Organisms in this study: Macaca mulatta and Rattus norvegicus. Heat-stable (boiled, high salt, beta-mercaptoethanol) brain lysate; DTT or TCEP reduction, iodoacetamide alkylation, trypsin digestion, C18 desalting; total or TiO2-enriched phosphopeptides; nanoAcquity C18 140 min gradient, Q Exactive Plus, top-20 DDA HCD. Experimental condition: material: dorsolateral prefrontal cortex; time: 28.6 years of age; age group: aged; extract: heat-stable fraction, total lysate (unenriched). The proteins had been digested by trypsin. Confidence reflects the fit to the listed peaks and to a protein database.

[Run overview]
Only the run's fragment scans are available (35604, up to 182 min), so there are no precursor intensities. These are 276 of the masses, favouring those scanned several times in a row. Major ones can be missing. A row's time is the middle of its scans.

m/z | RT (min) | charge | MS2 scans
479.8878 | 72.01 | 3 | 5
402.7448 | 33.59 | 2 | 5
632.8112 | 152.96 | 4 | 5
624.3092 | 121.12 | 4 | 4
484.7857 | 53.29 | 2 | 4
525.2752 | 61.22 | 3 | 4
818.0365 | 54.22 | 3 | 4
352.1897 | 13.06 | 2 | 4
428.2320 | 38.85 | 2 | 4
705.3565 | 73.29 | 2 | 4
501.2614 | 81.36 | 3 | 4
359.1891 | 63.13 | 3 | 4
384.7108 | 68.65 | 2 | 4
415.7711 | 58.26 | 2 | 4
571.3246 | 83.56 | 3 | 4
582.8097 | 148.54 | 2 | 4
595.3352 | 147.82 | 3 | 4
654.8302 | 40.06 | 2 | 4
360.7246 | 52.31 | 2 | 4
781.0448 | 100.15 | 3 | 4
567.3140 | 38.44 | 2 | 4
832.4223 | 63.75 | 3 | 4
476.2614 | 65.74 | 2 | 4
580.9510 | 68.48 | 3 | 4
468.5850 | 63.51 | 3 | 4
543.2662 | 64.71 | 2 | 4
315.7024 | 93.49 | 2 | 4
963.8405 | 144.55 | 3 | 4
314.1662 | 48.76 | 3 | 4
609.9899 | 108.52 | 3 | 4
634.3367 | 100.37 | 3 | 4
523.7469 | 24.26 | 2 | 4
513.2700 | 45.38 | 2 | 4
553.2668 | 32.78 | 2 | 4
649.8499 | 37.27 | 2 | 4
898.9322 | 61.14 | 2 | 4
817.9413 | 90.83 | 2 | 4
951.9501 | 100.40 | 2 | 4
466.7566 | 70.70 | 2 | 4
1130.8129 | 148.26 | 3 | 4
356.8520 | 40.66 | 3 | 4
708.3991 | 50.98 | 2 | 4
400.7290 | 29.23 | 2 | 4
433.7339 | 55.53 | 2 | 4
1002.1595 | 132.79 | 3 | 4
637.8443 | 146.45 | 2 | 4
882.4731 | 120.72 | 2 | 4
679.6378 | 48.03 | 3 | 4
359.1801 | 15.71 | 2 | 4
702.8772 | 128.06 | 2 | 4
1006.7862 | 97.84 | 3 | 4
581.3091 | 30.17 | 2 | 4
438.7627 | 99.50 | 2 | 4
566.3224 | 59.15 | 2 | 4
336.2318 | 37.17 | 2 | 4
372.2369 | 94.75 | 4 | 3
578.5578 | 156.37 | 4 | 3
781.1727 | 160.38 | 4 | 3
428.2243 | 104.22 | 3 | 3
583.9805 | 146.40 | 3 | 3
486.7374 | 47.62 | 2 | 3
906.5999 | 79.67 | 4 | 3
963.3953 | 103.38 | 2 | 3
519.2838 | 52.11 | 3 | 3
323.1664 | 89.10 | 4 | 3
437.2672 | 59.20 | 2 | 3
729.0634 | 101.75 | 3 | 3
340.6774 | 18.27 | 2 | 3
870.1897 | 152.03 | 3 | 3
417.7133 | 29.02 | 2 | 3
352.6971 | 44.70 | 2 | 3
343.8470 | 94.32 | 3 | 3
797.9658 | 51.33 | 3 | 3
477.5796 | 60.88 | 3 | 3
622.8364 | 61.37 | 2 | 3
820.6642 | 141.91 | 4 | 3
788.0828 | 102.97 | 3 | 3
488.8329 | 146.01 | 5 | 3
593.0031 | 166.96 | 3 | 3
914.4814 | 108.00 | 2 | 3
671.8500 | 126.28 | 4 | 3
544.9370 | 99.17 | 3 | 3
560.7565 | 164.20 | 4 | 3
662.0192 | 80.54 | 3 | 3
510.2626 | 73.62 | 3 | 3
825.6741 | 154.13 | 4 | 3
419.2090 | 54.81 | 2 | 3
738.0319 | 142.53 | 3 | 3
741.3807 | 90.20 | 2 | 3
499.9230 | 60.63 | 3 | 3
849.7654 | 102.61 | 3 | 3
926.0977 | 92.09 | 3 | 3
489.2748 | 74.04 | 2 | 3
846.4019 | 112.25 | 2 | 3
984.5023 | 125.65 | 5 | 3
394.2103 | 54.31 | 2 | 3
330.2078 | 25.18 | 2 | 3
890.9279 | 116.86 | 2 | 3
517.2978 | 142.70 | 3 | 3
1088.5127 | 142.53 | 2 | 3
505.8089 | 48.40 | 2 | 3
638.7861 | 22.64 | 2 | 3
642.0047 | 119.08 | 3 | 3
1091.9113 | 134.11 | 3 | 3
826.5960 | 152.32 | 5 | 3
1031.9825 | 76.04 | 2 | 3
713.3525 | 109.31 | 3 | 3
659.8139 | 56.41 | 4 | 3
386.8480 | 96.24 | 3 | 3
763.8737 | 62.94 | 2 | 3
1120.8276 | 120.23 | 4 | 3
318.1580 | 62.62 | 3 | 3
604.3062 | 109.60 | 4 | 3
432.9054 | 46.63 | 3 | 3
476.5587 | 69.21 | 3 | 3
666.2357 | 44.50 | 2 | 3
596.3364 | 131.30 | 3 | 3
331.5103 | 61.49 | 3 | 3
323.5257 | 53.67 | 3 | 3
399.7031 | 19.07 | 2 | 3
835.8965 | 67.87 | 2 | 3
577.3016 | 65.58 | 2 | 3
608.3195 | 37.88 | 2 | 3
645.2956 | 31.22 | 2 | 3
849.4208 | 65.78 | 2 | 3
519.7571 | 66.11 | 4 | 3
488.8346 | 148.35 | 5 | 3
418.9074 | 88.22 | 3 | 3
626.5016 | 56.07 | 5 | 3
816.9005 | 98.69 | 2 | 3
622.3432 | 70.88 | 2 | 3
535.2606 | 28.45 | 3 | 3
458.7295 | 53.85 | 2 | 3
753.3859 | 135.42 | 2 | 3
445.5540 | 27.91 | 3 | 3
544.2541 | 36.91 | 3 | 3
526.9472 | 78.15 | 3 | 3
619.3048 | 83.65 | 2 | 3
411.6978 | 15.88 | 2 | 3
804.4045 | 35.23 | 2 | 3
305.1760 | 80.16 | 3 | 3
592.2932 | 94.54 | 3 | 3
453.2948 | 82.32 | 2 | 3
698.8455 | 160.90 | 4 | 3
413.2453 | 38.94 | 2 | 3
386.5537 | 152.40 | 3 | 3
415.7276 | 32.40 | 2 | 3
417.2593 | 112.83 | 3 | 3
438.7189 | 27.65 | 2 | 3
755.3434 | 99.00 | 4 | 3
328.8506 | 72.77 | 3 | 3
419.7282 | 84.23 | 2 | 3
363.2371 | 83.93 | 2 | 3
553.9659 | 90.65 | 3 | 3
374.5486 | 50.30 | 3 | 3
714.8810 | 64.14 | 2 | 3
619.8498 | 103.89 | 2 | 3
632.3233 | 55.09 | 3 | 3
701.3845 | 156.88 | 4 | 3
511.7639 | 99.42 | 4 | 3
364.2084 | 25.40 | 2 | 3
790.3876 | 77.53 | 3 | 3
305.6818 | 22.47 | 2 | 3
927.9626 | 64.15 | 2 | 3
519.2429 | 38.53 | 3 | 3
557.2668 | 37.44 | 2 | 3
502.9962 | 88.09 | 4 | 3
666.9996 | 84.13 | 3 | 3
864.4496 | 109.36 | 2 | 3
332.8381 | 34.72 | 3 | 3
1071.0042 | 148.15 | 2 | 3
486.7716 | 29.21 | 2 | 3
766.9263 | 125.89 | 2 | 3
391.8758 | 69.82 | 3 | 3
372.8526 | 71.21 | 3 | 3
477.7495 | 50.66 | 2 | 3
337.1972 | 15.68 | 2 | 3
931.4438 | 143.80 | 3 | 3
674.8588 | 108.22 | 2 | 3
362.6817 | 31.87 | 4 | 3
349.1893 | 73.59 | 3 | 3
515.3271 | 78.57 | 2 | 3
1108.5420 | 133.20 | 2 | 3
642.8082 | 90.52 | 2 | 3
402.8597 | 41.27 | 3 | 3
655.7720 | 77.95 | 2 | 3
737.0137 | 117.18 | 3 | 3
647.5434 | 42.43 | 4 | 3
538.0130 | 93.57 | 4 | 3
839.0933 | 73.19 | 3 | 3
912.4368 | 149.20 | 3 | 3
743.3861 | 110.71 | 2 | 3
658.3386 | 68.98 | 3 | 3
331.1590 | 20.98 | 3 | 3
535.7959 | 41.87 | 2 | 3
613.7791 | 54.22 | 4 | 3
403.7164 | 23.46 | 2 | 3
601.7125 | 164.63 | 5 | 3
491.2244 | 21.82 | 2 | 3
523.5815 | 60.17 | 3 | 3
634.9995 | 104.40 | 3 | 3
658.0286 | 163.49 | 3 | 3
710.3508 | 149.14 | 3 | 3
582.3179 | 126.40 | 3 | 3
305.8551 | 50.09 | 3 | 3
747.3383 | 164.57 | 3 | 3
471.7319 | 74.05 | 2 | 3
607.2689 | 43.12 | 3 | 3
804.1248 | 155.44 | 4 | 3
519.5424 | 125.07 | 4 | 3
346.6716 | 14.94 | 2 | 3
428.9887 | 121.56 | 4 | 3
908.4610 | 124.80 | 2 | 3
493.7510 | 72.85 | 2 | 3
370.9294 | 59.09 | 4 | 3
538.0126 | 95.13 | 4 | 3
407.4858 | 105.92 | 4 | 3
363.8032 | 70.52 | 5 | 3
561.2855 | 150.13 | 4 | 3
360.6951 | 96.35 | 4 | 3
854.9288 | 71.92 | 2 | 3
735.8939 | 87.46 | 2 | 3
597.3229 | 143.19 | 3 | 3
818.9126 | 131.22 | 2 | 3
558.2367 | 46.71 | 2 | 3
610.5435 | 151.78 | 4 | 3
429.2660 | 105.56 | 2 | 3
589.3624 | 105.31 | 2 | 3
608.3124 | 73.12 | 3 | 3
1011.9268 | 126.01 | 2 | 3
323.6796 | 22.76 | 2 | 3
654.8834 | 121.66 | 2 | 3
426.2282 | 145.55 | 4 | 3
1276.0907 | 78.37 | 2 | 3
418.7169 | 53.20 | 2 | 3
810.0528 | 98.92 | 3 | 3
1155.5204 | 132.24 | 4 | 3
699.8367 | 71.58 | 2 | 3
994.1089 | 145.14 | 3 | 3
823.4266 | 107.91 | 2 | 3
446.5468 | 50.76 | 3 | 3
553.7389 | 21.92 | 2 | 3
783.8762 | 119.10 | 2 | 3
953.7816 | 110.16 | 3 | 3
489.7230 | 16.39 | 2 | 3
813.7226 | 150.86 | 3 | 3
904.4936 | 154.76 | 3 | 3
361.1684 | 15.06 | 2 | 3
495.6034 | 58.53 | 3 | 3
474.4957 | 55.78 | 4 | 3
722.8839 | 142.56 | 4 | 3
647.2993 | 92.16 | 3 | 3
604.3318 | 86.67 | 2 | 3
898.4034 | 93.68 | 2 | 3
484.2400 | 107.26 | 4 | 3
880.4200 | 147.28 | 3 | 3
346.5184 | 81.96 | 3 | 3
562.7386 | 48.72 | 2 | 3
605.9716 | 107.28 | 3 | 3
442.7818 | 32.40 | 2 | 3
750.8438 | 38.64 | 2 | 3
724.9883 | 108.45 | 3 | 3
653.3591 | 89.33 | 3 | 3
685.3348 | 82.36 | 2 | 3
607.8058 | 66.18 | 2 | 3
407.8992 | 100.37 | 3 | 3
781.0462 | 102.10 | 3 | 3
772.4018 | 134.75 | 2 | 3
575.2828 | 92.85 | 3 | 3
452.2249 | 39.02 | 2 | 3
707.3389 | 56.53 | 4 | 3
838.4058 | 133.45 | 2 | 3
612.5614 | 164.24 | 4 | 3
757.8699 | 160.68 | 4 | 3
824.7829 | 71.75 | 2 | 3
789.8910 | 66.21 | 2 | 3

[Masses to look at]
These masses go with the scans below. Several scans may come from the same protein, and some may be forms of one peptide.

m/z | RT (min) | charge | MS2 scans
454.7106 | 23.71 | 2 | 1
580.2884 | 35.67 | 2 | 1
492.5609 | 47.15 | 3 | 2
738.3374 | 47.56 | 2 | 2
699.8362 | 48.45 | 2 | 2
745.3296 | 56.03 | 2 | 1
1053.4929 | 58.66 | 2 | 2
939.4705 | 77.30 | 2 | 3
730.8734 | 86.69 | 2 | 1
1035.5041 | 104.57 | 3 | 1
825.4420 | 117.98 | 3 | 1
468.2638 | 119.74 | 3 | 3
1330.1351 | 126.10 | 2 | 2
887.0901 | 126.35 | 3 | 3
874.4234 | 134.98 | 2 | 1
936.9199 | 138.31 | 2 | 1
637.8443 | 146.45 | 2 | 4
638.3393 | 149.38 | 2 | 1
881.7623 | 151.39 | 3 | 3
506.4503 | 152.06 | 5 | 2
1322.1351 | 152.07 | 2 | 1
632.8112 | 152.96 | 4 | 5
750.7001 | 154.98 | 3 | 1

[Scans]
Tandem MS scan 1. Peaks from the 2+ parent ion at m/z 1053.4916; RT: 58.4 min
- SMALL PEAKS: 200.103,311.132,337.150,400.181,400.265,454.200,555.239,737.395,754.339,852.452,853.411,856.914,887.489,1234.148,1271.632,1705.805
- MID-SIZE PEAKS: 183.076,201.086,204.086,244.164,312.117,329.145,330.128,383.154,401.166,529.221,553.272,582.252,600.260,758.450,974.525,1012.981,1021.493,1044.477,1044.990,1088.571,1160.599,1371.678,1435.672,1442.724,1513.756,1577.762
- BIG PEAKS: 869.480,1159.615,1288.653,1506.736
Top candidate: EAEAQAAM(ox)EANSEGSLTRPK
Confidence: 99%
From: Complexin-1 (CPLX1, H9FP10)
Peak labels: b2-H2O+ = 183.076 | int. AQ = 200.103 | b2+ = 201.086 | y2+ = 244.164 | int. EAQ-H2O = 311.132 | b3-H2O+ = 312.117 | int. EAQ = 329.145 | b3+ = 330.128 | b4-H2O+ = 383.154 | int. AEAQ = 400.181 | y3+ = 400.265 | b4+ = 401.166 | b5+ = 529.221 | b6-H2O+ = 582.252 | b6+ = 600.260 | b8-CH4SO+ = 754.339 | y7+ = 758.450 | y16++ = 853.411 | y8-H2O+ = 869.480 | y8+ = 887.489 | y9+ = 974.525 | precursor-CH4SO++ = 1021.493 | precursor-H2O++ = 1044.477 | precursor-NH3++ = 1044.990 | y10+ = 1088.571 | y11+ = 1159.615 | y12-NH3+ = 1271.632 | y12+ = 1288.653 | y13-CH4SO+ = 1371.678 | y13+ = 1435.672 | y14-CH4SO+ = 1442.724 | y14+ = 1506.736 | y15-CH4SO+ = 1513.756 | y15+ = 1577.762 | y16+ = 1705.805

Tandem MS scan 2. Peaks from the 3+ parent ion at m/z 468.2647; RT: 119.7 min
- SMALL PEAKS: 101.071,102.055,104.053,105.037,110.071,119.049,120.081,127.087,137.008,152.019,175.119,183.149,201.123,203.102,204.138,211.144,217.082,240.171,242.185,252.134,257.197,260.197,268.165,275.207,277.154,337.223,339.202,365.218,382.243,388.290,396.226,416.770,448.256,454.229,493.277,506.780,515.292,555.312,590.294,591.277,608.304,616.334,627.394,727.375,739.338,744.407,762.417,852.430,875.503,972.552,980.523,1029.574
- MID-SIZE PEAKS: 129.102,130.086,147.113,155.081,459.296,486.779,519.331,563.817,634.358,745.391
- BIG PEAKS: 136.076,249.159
Top candidate: YLPGPLQDMLKK
Confidence: 99%
From: Complexin-1 (CPLX1, H9FP10)
Peak labels: Q immonium = 101.071 | M immonium = 104.053 | int. PG-CO = 127.087 | y1-H2O+ = 129.102 | y1-NH3+ = 130.086 | Y immonium = 136.076 | y1+ = 147.113 | int. PG = 155.081 | int. LP-CO = 183.149 | int. LP = 211.144 | int. LK = 242.185 | a2+ = 249.159 | int. PGP = 252.134 | y2-H2O+ = 257.197 | int. LPG = 268.165 | y2+ = 275.207 | b2+ = 277.154 | int. PLQ = 339.202 | int. LPGP = 365.218 | y3+ = 388.290 | int. GPLQ = 396.226 | int. PLQD = 454.229 | y8++ = 486.779 | int. PGPLQ = 493.277 | y9-NH3++ = 506.780 | y9++ = 515.292 | y4+ = 519.331 | y10++ = 563.817 | int. PGPLQD = 608.304 | y5+ = 634.358 | y6-H2O+ = 744.407 | y6-NH3+ = 745.391 | y6+ = 762.417 | y7+ = 875.503 | y8+ = 972.552 | y9+ = 1029.574

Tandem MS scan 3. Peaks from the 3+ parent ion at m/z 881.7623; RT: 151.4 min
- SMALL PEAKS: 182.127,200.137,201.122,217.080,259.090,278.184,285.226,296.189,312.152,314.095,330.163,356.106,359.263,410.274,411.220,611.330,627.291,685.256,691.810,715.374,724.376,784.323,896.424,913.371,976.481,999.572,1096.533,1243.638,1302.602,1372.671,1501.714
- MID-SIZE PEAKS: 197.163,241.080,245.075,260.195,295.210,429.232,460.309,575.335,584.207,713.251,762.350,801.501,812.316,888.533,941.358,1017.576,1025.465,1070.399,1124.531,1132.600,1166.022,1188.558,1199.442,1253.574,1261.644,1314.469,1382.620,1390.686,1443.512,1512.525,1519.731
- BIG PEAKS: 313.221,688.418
Top candidate: KAIPPGC(cam)GDEVEEEDESILDTVIK
Confidence: 99%
From: Complexin-1 (CPLX1, H9FP10)
Peak labels: b2-H2O+ = 182.127 | b2+ = 200.137 | int. SI = 201.122 | int. ES = 217.080 | int. EE-H2O = 241.080 | int. DE = 245.075 | int. EE = 259.090 | y2+ = 260.195 | a3+ = 285.226 | b3-H2O+ = 295.210 | int. ESI-H2O = 312.152 | b3+ = 313.221 | int. ESI = 330.163 | y3+ = 359.263 | b4+ = 410.274 | int. SILD = 429.232 | y4+ = 460.309 | y5+ = 575.335 | int. PPGC(cam)GD = 584.207 | b12++ = 627.291 | y6+ = 688.418 | b13++ = 691.810 | b7+ = 724.376 | y7+ = 801.501 | y8+ = 888.533 | b9+ = 896.424 | b17-NH3++ = 913.371 | y9-H2O+ = 999.572 | y9+ = 1017.576 | b10+ = 1025.465 | a11+ = 1096.533 | b11+ = 1124.531 | y10+ = 1132.600 | y21++ = 1166.022 | y11-H2O+ = 1243.638 | b12+ = 1253.574 | y11+ = 1261.644 | y12-H2O+ = 1372.671 | b13+ = 1382.620 | y12+ = 1390.686 | y13-H2O+ = 1501.714 | y13+ = 1519.731

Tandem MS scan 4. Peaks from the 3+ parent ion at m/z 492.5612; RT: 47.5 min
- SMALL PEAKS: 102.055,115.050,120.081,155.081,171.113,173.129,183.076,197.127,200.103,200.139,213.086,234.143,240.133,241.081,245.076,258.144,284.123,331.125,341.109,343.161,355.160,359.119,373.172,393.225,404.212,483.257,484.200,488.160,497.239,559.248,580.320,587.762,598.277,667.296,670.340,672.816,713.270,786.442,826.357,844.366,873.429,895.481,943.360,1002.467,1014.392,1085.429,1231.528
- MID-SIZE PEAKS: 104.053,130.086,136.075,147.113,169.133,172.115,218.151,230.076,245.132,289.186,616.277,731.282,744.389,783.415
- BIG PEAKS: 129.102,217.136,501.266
Top candidate: MLGGDEEKDPDAAK
Confidence: 99%
From: Complexin-1 (CPLX1, H9FP10)
Peak labels: E immonium = 102.055 | M immonium = 104.053 | int. GG = 115.050 | y1-H2O+ = 129.102 | y1-NH3+ = 130.086 | y1+ = 147.113 | int. LG = 171.113 | y2-H2O+ = 200.139 | int. DP = 213.086 | a2+ = 217.136 | y2+ = 218.151 | int. GGD = 230.076 | int. EK-H2O = 240.133 | int. DE = 245.076 | b2+ = 245.132 | int. EK = 258.144 | int. PDA = 284.123 | y3+ = 289.186 | int. LGGD = 343.161 | int. PDAA = 355.160 | int. GGDE = 359.119 | int. EKD = 373.172 | y4+ = 404.212 | y5-H2O+ = 483.257 | y5+ = 501.266 | y10++ = 559.248 | y11++ = 587.762 | y6-H2O+ = 598.277 | y12++ = 616.277 | y13++ = 672.816 | y7+ = 744.389 | y8+ = 873.429 | y9+ = 1002.467 | y12+ = 1231.528

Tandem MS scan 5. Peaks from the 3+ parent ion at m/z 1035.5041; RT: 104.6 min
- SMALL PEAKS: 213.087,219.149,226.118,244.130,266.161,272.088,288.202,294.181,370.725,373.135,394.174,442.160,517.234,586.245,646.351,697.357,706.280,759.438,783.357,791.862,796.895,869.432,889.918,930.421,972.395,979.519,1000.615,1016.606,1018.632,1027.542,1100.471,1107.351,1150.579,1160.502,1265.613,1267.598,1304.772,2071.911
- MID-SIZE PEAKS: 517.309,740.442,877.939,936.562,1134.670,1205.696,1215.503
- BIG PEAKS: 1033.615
Top candidate: DSSTSYTETKDPSSGQEVATPPVPQLQVR
Confidence: 90%
From: Apoptotic chromatin condensation inducer in the nucleus (ACIN1, A0A1D5QZ94)
Peak labels: int. DP = 213.087 | int. PQ = 226.118 | int. KD = 244.130 | b3-H2O+ = 272.088 | int. PPV = 294.181 | y6++ = 370.725 | b4-H2O+ = 373.135 | y9++ = 517.309 | int. PSSGQE = 586.245 | y6+ = 740.442 | y8+ = 936.562 | b9+ = 972.395 | y9-NH3+ = 1016.606 | y9+ = 1033.615 | b10+ = 1100.471 | y10+ = 1134.670 | y11+ = 1205.696 | b11+ = 1215.503 | y12+ = 1304.772 | b20+ = 2071.911

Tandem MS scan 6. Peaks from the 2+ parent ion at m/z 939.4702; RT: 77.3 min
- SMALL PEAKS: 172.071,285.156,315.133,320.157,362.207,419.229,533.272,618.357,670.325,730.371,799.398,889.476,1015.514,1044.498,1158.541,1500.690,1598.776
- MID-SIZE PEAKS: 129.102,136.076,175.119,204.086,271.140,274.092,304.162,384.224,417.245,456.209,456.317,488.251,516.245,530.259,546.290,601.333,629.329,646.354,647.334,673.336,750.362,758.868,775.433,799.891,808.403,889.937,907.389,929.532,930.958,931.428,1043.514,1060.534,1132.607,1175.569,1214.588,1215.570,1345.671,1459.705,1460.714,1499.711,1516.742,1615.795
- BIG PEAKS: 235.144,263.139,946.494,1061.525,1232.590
Top candidate: no reliable match

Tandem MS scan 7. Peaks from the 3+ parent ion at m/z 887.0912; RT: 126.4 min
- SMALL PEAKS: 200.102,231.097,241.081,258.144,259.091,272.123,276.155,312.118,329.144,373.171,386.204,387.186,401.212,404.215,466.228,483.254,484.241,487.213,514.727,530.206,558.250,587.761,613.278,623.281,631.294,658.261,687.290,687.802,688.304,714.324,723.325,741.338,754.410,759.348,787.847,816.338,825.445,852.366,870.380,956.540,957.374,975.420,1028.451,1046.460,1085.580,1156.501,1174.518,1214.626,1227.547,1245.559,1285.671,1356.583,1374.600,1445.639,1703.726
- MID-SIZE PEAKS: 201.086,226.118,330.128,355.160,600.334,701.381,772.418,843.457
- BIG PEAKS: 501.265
Top candidate: IGTETEGAESAQAEAEELAATVPQEK
Confidence: 99%
From: Amphiphysin (AMPH, F7GZS4)
Peak labels: int. AQ = 200.102 | int. AE = 201.086 | int. PQ = 226.118 | int. TE = 231.097 | int. EE-H2O = 241.081 | y2-H2O+ = 258.144 | int. EE = 259.091 | int. AEA = 272.123 | y2+ = 276.155 | int. EAE-H2O = 312.118 | int. QAE = 329.144 | int. EAE = 330.128 | int. PQE = 355.160 | y3-H2O+ = 386.204 | y3-NH3+ = 387.186 | y3+ = 404.215 | y4-H2O+ = 483.254 | b5-H2O+ = 484.241 | y4+ = 501.265 | y5+ = 600.334 | b6-H2O+ = 613.278 | b6+ = 631.294 | y6+ = 701.381 | b8-H2O+ = 741.338 | y7-H2O+ = 754.410 | b8+ = 759.348 | y7+ = 772.418 | y8-H2O+ = 825.445 | y8+ = 843.457 | b9-H2O+ = 870.380 | y9+ = 956.540 | b10+ = 975.420 | b11-H2O+ = 1028.451 | b11+ = 1046.460 | y10+ = 1085.580 | b12-H2O+ = 1156.501 | b12+ = 1174.518 | y11+ = 1214.626 | b13-H2O+ = 1227.547 | b13+ = 1245.559 | y12+ = 1285.671 | b14-H2O+ = 1356.583 | b14+ = 1374.600 | b15+ = 1445.639 | b17+ = 1703.726

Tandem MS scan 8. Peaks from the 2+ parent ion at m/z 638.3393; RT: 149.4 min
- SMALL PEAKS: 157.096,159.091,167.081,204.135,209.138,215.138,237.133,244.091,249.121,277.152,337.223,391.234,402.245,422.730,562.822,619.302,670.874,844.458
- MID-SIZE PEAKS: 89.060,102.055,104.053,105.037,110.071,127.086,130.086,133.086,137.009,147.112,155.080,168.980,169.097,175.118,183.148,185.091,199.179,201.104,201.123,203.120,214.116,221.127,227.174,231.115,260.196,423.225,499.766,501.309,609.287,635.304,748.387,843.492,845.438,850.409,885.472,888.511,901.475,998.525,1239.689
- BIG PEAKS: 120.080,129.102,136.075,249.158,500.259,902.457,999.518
Against scan 2, the neutral mass is about 127.11 Da lighter. The peaks in common include that scan's b2+ and y1+. Moved by the same mass, divided by the ion's charge: scan 2's y6+ to 635.304 (y5+ here), y7+ to 748.387 (y6+ here), y8+ to 845.438 (y7+ here), y8++ to 423.225 (y7++ here), y9+ to 902.457 (y8+ here).
Top candidate: YLPGPLQ(deam)DMLK
Confidence: 98%
From: Complexin-1 (CPLX1, H9FP10)
Peak labels: M immonium = 104.053 | int. PG-CO = 127.086 | y1-H2O+ = 129.102 | y1-NH3+ = 130.086 | Y immonium = 136.075 | y1+ = 147.112 | int. PG = 155.080 | a2+ = 249.158 | y2+ = 260.196 | b2+ = 277.152 | y3+ = 391.234 | y7++ = 423.225 | y9++ = 500.259 | int. PGPLQ(deam)D = 609.287 | y5+ = 635.304 | y6+ = 748.387 | y7+ = 845.438 | y8+ = 902.457 | y9+ = 999.518

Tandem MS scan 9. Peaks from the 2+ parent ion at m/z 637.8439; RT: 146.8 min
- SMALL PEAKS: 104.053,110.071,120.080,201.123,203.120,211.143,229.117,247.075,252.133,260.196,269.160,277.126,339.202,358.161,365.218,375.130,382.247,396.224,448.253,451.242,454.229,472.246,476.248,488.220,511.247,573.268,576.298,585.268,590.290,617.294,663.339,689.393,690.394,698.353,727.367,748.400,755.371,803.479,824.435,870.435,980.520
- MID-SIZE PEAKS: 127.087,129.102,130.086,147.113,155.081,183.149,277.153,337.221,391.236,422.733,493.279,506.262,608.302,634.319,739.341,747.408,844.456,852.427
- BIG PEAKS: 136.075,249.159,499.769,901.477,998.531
Compared with scan 8, this peptide measures about 0.99 Da lighter. Shared peaks include that scan's b2+, y1+, y2+ and y3+. Moved by the same mass, divided by the ion's charge: scan 8's y5+ to 634.319, y6+ to 747.408, y7+ to 844.456, y7++ to 422.733, y8+ to 901.477.
Top candidate: YLPGPLQDMLK
Confidence: 99%
From: Complexin-1 (CPLX1, H9FP10)
Peak labels: M immonium = 104.053 | int. PG-CO = 127.087 | y1-H2O+ = 129.102 | y1-NH3+ = 130.086 | Y immonium = 136.075 | y1+ = 147.113 | int. PG = 155.081 | int. LP-CO = 183.149 | int. LP = 211.143 | int. DM = 247.075 | a2+ = 249.159 | int. PGP = 252.133 | y2+ = 260.196 | b2+ = 277.153 | int. PLQ = 339.202 | int. LPGP = 365.218 | int. QDM = 375.130 | y3+ = 391.236 | int. GPLQ = 396.224 | y7++ = 422.733 | y8++ = 451.242 | int. PLQD = 454.229 | int. PGPLQ = 493.279 | y9++ = 499.769 | y4+ = 506.262 | int. PLQDM = 585.268 | int. PGPLQD = 608.302 | y5-NH3+ = 617.294 | y5+ = 634.319 | int. PLQDML = 698.353 | y6+ = 747.408 | y7+ = 844.456 | y8+ = 901.477 | y9-H2O+ = 980.520 | y9+ = 998.531

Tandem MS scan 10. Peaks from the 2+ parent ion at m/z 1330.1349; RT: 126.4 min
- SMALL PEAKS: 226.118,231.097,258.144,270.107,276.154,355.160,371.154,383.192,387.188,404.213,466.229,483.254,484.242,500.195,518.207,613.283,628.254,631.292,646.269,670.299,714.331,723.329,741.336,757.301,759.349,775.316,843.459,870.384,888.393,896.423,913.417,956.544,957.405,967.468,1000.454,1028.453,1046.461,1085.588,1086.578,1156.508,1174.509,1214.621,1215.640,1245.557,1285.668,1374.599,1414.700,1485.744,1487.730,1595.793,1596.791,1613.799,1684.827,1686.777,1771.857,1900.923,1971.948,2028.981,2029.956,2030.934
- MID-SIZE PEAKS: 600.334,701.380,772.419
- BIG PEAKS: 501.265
Same neutral mass as scan 7, at another charge and at about the same time. Shared peaks include that scan's y5+, y6+, y7+, y8+, y9+, y10+, y11+ and y12+.
Top candidate: IGTETEGAESAQAEAEELAATVPQEK
Confidence: 99%
From: Amphiphysin (AMPH, F7GZS4)
Peak labels: int. PQ = 226.118 | int. TE = 231.097 | y2-H2O+ = 258.144 | y2+ = 276.154 | int. PQE = 355.160 | b4-H2O+ = 383.192 | y3-NH3+ = 387.188 | y3+ = 404.213 | y4-H2O+ = 483.254 | b5-H2O+ = 484.242 | y4+ = 501.265 | y5+ = 600.334 | b6-H2O+ = 613.283 | b6+ = 631.292 | b7-H2O+ = 670.299 | y6+ = 701.380 | b8-H2O+ = 741.336 | b8+ = 759.349 | y7+ = 772.419 | y8+ = 843.459 | b9-H2O+ = 870.384 | b9+ = 888.393 | y9+ = 956.544 | b10-H2O+ = 957.405 | b11-H2O+ = 1028.453 | b11+ = 1046.461 | y10+ = 1085.588 | b12-H2O+ = 1156.508 | b12+ = 1174.509 | y11+ = 1214.621 | b13+ = 1245.557 | y12+ = 1285.668 | b14+ = 1374.599 | y13+ = 1414.700 | y14+ = 1485.744 | y15-H2O+ = 1595.793 | y15-NH3+ = 1596.791 | y15+ = 1613.799 | y16+ = 1684.827 | y17+ = 1771.857 | y18+ = 1900.923 | y19+ = 1971.948 | y20+ = 2028.981

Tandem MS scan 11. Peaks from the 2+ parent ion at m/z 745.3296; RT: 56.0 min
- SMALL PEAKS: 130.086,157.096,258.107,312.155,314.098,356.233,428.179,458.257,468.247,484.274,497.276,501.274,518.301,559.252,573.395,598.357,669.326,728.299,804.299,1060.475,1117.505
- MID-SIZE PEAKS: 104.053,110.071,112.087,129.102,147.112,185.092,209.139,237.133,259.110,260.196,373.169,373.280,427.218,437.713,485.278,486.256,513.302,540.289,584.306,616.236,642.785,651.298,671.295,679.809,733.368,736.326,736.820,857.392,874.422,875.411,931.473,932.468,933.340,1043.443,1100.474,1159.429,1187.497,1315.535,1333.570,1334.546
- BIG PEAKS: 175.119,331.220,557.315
Top candidate: MGPSGGEGMEPERR
Confidence: 99%
From: LIM and SH3 domain protein 1 (LASP1, F7CPT5)
Peak labels: M immonium = 104.053 | R-NH3 immonium = 112.087 | int. PS-CO = 157.096 | y1+ = 175.119 | int. PS = 185.092 | y2+ = 331.220 | int. PSGGE = 428.179 | y7++ = 437.713 | y4-NH3+ = 540.289 | y4+ = 557.315 | y10++ = 559.252 | b7+ = 616.236 | y12-NH3++ = 642.785 | y12++ = 651.298 | y5-NH3+ = 669.326 | y13-NH3++ = 671.295 | y13++ = 679.809 | precursor-H2O++ = 736.326 | precursor-NH3++ = 736.820 | b9+ = 804.299 | y7-NH3+ = 857.392 | y7+ = 874.422 | b10+ = 933.340 | y9-NH3+ = 1043.443 | y9+ = 1060.475 | y10-NH3+ = 1100.474 | y10+ = 1117.505 | b12+ = 1159.429 | y11-NH3+ = 1187.497 | b13+ = 1315.535

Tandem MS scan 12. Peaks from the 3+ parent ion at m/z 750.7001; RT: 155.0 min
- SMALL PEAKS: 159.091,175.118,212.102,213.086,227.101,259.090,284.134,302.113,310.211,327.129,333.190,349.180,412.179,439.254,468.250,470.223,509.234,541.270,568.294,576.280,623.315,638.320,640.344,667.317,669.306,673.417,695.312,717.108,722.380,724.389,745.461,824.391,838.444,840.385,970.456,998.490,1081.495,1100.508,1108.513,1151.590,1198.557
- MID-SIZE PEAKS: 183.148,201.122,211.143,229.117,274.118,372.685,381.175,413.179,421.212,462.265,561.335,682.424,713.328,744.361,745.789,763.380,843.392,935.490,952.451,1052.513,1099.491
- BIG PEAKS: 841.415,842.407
Top candidate: DWKPWEPLVEEPPADQWK
Confidence: 99%
From: NADH dehydrogenase [ubiquinone] 1 alpha subcomplex subunit 5 (NDUFA5, I0FJB7)
Peak labels: W immonium = 159.091 | int. PL-CO = 183.148 | int. VE-CO = 201.122 | int. PL = 211.143 | int. EP = 227.101 | int. VE = 229.117 | int. EE = 259.090 | a2+ = 274.118 | b2+ = 302.113 | int. PLV = 310.211 | y2+ = 333.190 | y6++ = 372.685 | int. PPAD = 381.175 | int. PADQ = 412.179 | b3-NH3+ = 413.179 | y7++ = 421.212 | int. EPLV = 439.254 | b7++ = 470.223 | int. PPADQ = 509.234 | int. KPWE = 541.270 | int. PLVEE = 568.294 | y4+ = 576.280 | int. PWEPL = 623.315 | int. PPADQW = 695.312 | b5+ = 713.328 | int. PWEPLV = 722.380 | y6+ = 744.361 | y7-NH3+ = 824.391 | y7+ = 841.415 | y8-H2O+ = 952.451 | y8+ = 970.456 | b8+ = 1052.513 | y9-H2O+ = 1081.495 | y9+ = 1099.491 | b9+ = 1151.590 | y10+ = 1198.557
Apparently also in the isolation window: HGGYKPSDEHKTDLNPDNLQGGDDLDPNYVLSSR/5 at m/z 751.56, with y1+ = 175.118 | y3+ = 349.180 | y4+ = 462.265 | y5+ = 561.335 | y8+ = 935.490

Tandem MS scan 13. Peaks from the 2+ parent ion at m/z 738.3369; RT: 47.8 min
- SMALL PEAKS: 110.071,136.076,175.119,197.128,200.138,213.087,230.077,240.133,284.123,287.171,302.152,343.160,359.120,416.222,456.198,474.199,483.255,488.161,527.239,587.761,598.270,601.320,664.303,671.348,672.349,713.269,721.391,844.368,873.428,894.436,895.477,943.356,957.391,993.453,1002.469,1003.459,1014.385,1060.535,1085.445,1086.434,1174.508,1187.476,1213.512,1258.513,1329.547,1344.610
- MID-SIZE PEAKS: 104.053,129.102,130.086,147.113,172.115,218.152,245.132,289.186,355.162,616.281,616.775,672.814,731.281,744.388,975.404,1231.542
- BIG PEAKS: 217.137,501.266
The same neutral mass as scan 4, at another charge and at about the same time. Shared peaks include that scan's y5+, y7+, y8+, y9+, y11++, y12+, y12++ and y13++.
Top candidate: MLGGDEEKDPDAAK
Confidence: 99%
From: Complexin-1 (CPLX1, H9FP10)
Peak labels: M immonium = 104.053 | y1-H2O+ = 129.102 | y1-NH3+ = 130.086 | y1+ = 147.113 | y2-H2O+ = 200.138 | int. DP = 213.087 | a2+ = 217.137 | y2+ = 218.152 | int. GGD = 230.077 | b2+ = 245.132 | int. PDA = 284.123 | y3+ = 289.186 | b3+ = 302.152 | int. LGGD = 343.160 | int. PDAA = 355.162 | int. GGDE = 359.120 | b5-H2O+ = 456.198 | b5+ = 474.199 | y5-H2O+ = 483.255 | y5+ = 501.266 | y11++ = 587.761 | y12++ = 616.281 | y13-NH3++ = 664.303 | y13++ = 672.814 | y7+ = 744.388 | y8+ = 873.428 | b9-H2O+ = 957.391 | b9+ = 975.404 | y9+ = 1002.469 | y11+ = 1174.508 | b11+ = 1187.476 | y12-H2O+ = 1213.512 | y12+ = 1231.542 | b12+ = 1258.513 | b13+ = 1329.547 | y13+ = 1344.610

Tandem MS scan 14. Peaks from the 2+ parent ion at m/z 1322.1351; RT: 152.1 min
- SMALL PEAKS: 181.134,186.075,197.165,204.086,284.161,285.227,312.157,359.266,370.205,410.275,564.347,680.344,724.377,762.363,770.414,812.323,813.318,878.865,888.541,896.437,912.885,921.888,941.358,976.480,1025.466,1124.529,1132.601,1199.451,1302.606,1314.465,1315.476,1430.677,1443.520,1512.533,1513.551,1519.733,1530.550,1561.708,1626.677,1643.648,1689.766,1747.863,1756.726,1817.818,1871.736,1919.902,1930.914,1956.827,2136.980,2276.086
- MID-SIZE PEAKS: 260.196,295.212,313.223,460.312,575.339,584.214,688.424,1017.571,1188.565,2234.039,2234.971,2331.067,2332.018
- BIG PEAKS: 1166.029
Same neutral mass as scan 3, in a different charge state. The peaks in common include scan 3's y4+, y5+, y6+, y8+, y9+, y10+, y13+ and y21++.
Top candidate: KAIPPGC(cam)GDEVEEEDESILDTVIK
Confidence: 99%
From: Complexin-1 (CPLX1, H9FP10)
Peak labels: y2+ = 260.196 | a3+ = 285.227 | b3-H2O+ = 295.212 | b3+ = 313.223 | y3+ = 359.266 | b4+ = 410.275 | y4+ = 460.312 | b6+ = 564.347 | y5+ = 575.339 | int. PPGC(cam)GD = 584.214 | y6+ = 688.424 | b7+ = 724.377 | y8+ = 888.541 | b9+ = 896.437 | b17-H2O++ = 912.885 | b17++ = 921.888 | y9+ = 1017.571 | b10+ = 1025.466 | b11+ = 1124.529 | y10+ = 1132.601 | y21++ = 1166.029 | y13+ = 1519.733 | b15+ = 1626.677 | y15+ = 1747.863 | y17+ = 1919.902 | y19+ = 2136.980 | y20+ = 2234.039 | y21+ = 2331.067

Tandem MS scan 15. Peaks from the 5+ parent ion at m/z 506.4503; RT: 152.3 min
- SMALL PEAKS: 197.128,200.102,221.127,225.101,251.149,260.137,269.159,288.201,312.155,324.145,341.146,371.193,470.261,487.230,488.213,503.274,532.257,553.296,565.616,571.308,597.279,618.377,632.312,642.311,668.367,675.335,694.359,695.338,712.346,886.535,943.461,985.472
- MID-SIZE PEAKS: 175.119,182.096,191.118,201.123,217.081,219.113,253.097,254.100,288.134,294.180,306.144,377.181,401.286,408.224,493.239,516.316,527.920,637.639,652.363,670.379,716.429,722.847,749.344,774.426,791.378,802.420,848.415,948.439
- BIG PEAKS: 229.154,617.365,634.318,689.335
Top candidate: GTFAALSELHC(cam)DKLHVDPENFK
Confidence: 90%
From: Hemoglobin subunit beta (HBB, P02070, Bos taurus) (or a close relative), a common contaminant
Peak labels: b3-H2O+ = 288.134 | y2+ = 294.180 | b3+ = 306.144 | int. VDP = 312.155 | int. PEN = 341.146 | b4+ = 377.181 | y3+ = 408.224 | int. PENF = 488.213 | y8++ = 493.239 | b17+++ = 632.312 | y5+ = 634.318 | y6+ = 749.344 | y7+ = 848.415 | y8+ = 985.472

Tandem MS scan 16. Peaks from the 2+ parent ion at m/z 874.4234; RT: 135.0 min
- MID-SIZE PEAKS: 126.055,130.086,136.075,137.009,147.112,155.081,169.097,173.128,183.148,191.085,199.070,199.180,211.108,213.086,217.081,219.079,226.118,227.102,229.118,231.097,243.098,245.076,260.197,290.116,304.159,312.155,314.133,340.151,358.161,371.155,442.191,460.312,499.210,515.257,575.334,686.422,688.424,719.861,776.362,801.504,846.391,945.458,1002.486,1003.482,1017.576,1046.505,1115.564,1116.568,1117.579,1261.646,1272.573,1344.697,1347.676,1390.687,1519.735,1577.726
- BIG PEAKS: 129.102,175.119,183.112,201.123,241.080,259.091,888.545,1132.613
Against scan 14, this peptide measures about 895.42 Da lighter. The peaks in common include that scan's y2+, y4+, y5+, y6+, y8+, y9+, y10+ and y13+.
Top candidate: EVEEEDESILDTVIK
Confidence: 99%
From: Complexin-1 (CPLX1, H9FP10)
Peak labels: y1-H2O+ = 129.102 | y1-NH3+ = 130.086 | y1+ = 147.112 | a2+ = 201.123 | b2-H2O+ = 211.108 | b2+ = 229.118 | y2+ = 260.197 | b3-H2O+ = 340.151 | b3+ = 358.161 | y4+ = 460.312 | y5+ = 575.334 | y6+ = 688.424 | y7+ = 801.504 | y8+ = 888.545 | y9+ = 1017.576 | y10-NH3+ = 1115.564 | y10+ = 1132.613 | y11+ = 1261.646 | y12+ = 1390.687 | y13+ = 1519.735

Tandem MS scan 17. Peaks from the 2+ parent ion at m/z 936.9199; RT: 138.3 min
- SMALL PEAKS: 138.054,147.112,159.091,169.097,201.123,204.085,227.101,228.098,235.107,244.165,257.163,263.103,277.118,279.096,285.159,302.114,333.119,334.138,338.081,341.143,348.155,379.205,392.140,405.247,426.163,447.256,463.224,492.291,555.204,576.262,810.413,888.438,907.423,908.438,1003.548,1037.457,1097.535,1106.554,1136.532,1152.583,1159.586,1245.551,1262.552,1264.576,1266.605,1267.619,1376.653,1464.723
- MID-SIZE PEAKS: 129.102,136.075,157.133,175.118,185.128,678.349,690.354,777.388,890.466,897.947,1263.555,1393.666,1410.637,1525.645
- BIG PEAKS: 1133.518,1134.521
Top candidate: ALYDFEPEN(deam)DGELGFR
Confidence: 40%
From: Endophilin-A2 (EGK_09938, G7NLX0), if the peptide is right
Peak labels: Y immonium = 136.075 | a2+ = 157.133 | y1+ = 175.118 | b2+ = 185.128 | int. EP = 227.101 | int. DF-CO = 235.107 | int. DF = 263.103 | int. FE = 277.118 | int. YD = 279.096 | y3+ = 379.205 | int. YDF = 426.163 | b4+ = 463.224 | y4+ = 492.291 | y6+ = 678.349 | y9+ = 1037.457 | y10+ = 1134.521 | y11-H2O+ = 1245.551 | y11+ = 1263.555 | y12+ = 1410.637 | y13+ = 1525.645

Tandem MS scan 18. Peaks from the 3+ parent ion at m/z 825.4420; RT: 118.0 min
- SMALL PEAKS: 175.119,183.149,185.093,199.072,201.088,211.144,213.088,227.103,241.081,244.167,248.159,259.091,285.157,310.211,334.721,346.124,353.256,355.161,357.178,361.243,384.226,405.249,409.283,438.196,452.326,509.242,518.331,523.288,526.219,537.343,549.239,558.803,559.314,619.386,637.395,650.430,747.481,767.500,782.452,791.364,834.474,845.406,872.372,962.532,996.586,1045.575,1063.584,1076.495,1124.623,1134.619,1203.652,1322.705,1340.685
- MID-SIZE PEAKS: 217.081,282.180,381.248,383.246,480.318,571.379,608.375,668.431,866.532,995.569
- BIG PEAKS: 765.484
Top candidate: APLVVQPEQTASEEETPPPLLTK
Confidence: 99%
From: Apoptotic chromatin condensation inducer in the nucleus (ACIN1, A0A1D5QZ94)
Peak labels: int. PL-CO = 183.149 | int. SE-H2O = 199.072 | int. PL = 211.144 | int. SE = 217.081 | int. PE = 227.103 | int. EE-H2O = 241.081 | y2+ = 248.159 | int. EE = 259.091 | b3+ = 282.180 | int. PLV = 310.211 | y6++ = 334.721 | int. SEE = 346.124 | a4+ = 353.256 | int. QPE = 355.161 | y3+ = 361.243 | b4+ = 381.248 | y7++ = 383.246 | int. PPPL = 405.249 | int. PLVV = 409.283 | b5+ = 480.318 | int. PPPLL = 518.331 | y5+ = 571.379 | b6+ = 608.375 | y6-H2O+ = 650.430 | y6+ = 668.431 | y7-H2O+ = 747.481 | y7+ = 765.484 | b8+ = 834.474 | y8+ = 866.532 | b9+ = 962.532 | y9+ = 995.569 | b10-H2O+ = 1045.575 | b10+ = 1063.584 | y10+ = 1124.623 | b11+ = 1134.619 | b12-H2O+ = 1203.652 | y12+ = 1340.685

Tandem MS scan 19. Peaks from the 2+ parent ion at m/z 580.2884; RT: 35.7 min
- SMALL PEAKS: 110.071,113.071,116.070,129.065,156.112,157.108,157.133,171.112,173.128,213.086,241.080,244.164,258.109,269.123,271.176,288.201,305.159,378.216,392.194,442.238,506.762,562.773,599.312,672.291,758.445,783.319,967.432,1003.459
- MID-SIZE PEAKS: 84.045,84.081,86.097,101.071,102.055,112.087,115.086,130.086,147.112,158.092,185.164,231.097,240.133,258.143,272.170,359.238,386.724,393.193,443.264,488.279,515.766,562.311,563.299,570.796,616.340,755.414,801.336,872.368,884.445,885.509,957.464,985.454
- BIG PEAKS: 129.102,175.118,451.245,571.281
Top candidate: EEERQEALR
Confidence: 99%
From: Complexin-2 (Cplx2, P84087, Rattus norvegicus) (or a close relative)
Peak labels: E-H2O immonium = 84.045 | L/I immonium = 86.097 | Q immonium = 101.071 | a1+ = 102.055 | R-NH3 immonium = 112.087 | y1-H2O+ = 157.108 | y1-NH3+ = 158.092 | y1+ = 175.118 | a2+ = 231.097 | b2-H2O+ = 241.080 | int. QE = 258.109 | y2-NH3+ = 271.176 | y2+ = 288.201 | y3+ = 359.238 | y6++ = 386.724 | y7-H2O++ = 442.238 | y7++ = 451.245 | y4+ = 488.279 | y8-H2O++ = 506.762 | y8++ = 515.766 | precursor-H2O++ = 571.281 | y5-NH3+ = 599.312 | y5+ = 616.340 | b5+ = 672.291 | y6-NH3+ = 755.414 | b6-H2O+ = 783.319 | b6+ = 801.336 | b7+ = 872.368 | y7-NH3+ = 884.445 | a8+ = 957.464 | b8+ = 985.454

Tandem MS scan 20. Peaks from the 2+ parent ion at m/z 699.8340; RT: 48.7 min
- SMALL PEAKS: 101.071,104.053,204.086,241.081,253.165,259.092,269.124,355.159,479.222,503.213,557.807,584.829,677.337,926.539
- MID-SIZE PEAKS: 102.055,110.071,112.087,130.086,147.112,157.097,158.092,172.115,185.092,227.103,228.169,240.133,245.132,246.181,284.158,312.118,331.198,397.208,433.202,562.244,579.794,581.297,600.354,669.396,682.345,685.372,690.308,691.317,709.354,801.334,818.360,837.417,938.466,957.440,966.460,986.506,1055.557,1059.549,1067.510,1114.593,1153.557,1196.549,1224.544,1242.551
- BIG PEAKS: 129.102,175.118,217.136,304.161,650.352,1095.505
Top candidate: (pyro)-QEALRQQEEER
Confidence: 99%
From: Complexin-2 (Cplx2, P84087, Rattus norvegicus)
Peak labels: Q immonium = 101.071 | E immonium = 102.055 | R-NH3 immonium = 112.087 | y1-NH3+ = 158.092 | y1+ = 175.118 | b2+ = 241.081 | int. EE = 259.092 | y2+ = 304.161 | b3+ = 312.118 | y3+ = 433.202 | y7-NH3++ = 479.222 | y4+ = 562.244 | y9++ = 579.794 | b5+ = 581.297 | y5+ = 690.308 | precursor-NH3++ = 691.317 | b6+ = 709.354 | y6-NH3+ = 801.334 | y6+ = 818.360 | b7+ = 837.417 | a8+ = 938.466 | y7-NH3+ = 957.440 | b8+ = 966.460 | a9+ = 1067.510 | b9+ = 1095.505 | a10+ = 1196.549 | b10+ = 1224.544

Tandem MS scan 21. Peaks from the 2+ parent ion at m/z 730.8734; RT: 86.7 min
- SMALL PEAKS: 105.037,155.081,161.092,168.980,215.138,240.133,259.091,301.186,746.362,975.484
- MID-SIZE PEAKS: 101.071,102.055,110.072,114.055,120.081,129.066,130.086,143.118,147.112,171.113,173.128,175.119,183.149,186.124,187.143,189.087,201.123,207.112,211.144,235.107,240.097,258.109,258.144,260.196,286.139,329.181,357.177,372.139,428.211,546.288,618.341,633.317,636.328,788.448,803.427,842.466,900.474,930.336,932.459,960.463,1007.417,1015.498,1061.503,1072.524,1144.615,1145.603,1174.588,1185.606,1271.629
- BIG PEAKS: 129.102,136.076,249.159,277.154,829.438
Top candidate: TSPLEEEEREIK as its M+1 isotope
Confidence: 99%
From: Apoptotic chromatin condensation inducer in the nucleus (ACIN1, A0A1D5QZ94)
Peak labels: E immonium = 102.055 | y1-H2O+ = 129.102 | y1-NH3+ = 130.086 | y1+ = 147.112 | a2+ = 161.092 | b2+ = 189.087 | a3+ = 258.144 | y2+ = 260.196 | b3+ = 286.139 | y10++ = 636.328 | y6+ = 803.427 | y7+ = 932.459 | y8+ = 1061.503 | y9+ = 1174.588 | y10+ = 1271.629

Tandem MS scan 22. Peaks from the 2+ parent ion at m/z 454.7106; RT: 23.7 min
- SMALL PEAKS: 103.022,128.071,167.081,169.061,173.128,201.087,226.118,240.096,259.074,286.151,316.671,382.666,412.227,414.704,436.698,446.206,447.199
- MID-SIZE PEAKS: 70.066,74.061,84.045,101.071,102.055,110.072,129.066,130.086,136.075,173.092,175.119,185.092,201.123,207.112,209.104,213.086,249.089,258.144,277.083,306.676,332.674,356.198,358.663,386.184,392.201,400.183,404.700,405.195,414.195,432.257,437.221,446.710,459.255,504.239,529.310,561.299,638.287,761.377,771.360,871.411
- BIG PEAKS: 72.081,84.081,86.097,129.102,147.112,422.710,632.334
Top candidate: M(ox)EAEREK
Confidence: 99%
From: Complexin-2 (Cplx2, P84087, Rattus norvegicus)
Peak labels: E-H2O immonium = 84.045 | K-NH3 immonium = 84.081 | E immonium = 102.055 | y1-H2O+ = 129.102 | y1-NH3+ = 130.086 | y1+ = 147.112 | b2-CH4SO+ = 213.086 | a2+ = 249.089 | y2-H2O+ = 258.144 | b2-H2O+ = 259.074 | b2+ = 277.083 | y5++ = 316.671 | precursor-CH4SO++ = 422.710 | y3+ = 432.257 | y4+ = 561.299 | y5+ = 632.334 | y6+ = 761.377

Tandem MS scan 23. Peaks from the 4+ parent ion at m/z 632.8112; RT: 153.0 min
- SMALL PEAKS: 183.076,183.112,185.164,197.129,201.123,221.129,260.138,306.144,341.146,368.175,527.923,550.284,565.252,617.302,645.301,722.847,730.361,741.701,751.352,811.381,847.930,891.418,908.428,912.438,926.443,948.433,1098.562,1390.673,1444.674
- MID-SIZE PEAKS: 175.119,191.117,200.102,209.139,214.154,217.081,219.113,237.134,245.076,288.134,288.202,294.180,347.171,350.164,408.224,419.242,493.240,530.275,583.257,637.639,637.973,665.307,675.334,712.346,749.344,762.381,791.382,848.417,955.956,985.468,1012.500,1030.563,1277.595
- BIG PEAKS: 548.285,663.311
The same neutral mass as scan 15, at another charge. The peaks in common include scan 15's b3+, y2+, y3+, y6+, y7+, y8+ and y8++.
Top candidate: GTFAALSELHC(cam)DKLHVDPENFK
Confidence: 90%
From: Hemoglobin subunit beta (HBB, P02070, Bos taurus) (or a close relative), a common contaminant
Peak labels: b3-H2O+ = 288.134 | y2+ = 294.180 | b3+ = 306.144 | y3+ = 408.224 | y8++ = 493.240 | y5-NH3+ = 617.302 | y19+++ = 741.701 | y6+ = 749.344 | y12++ = 751.352 | y13-NH3++ = 811.381 | y7+ = 848.417 | y8+ = 985.468 | y9+ = 1098.562

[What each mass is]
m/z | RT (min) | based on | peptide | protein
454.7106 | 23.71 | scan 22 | M(ox)EAEREK | Cplx2
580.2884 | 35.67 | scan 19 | EEERQEALR | Cplx2 (or a close relative)
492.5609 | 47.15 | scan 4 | MLGGDEEKDPDAAK | CPLX1
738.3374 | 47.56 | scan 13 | MLGGDEEKDPDAAK | CPLX1
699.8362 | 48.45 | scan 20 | (pyro)-QEALRQQEEER | Cplx2
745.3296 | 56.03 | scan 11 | MGPSGGEGMEPERR | LASP1
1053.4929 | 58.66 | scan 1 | EAEAQAAM(ox)EANSEGSLTRPK | CPLX1
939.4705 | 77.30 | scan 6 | unlabelled | -
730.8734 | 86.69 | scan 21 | TSPLEEEEREIK as its M+1 isotope | ACIN1
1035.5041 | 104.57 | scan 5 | DSSTSYTETKDPSSGQEVATPPVPQLQVR | ACIN1
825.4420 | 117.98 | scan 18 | APLVVQPEQTASEEETPPPLLTK | ACIN1
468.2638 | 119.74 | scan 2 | YLPGPLQDMLKK | CPLX1
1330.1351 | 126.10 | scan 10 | IGTETEGAESAQAEAEELAATVPQEK | AMPH
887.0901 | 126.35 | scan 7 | IGTETEGAESAQAEAEELAATVPQEK | AMPH
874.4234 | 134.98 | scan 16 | EVEEEDESILDTVIK | CPLX1
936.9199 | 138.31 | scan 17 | ALYDFEPEN(deam)DGELGFR (only a guess) | Endophilin-A2 (G7NLX0), if the peptide is right
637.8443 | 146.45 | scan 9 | YLPGPLQDMLK | CPLX1
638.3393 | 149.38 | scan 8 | YLPGPLQ(deam)DMLK | CPLX1
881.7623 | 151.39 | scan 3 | KAIPPGC(cam)GDEVEEEDESILDTVIK | CPLX1
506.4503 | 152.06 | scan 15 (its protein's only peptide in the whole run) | GTFAALSELHC(cam)DKLHVDPENFK | HBB of Bos taurus (or a close relative), a contaminant (rests on one peptide)
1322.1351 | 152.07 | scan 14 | KAIPPGC(cam)GDEVEEEDESILDTVIK | CPLX1
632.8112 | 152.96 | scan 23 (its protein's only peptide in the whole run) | GTFAALSELHC(cam)DKLHVDPENFK | HBB of Bos taurus (or a close relative), a contaminant (rests on one peptide)
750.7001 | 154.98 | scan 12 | DWKPWEPLVEEPPADQWK | NDUFA5

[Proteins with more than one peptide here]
- Scans 1, 2, 3, 4, 8, 9, 13, 14 and 16: 6 peptides of Complexin-1 (CPLX1, H9FP10). These scans cover residues 19-32 and 79-134 of its 134 residues.
- Scans 5, 18 and 21: 3 peptides of Apoptotic chromatin condensation inducer in the nucleus (ACIN1, A0A1D5QZ94). These scans cover residues 363-374, 398-420 and 662-690 of its 1340 residues.
- Scans 19, 20 and 22: 3 peptides of Complexin-2 (Cplx2, P84087, Rattus norvegicus). These scans cover residues 34-48 and 55-61 of its 134 residues. 1 of the peptides could also come from a close relative.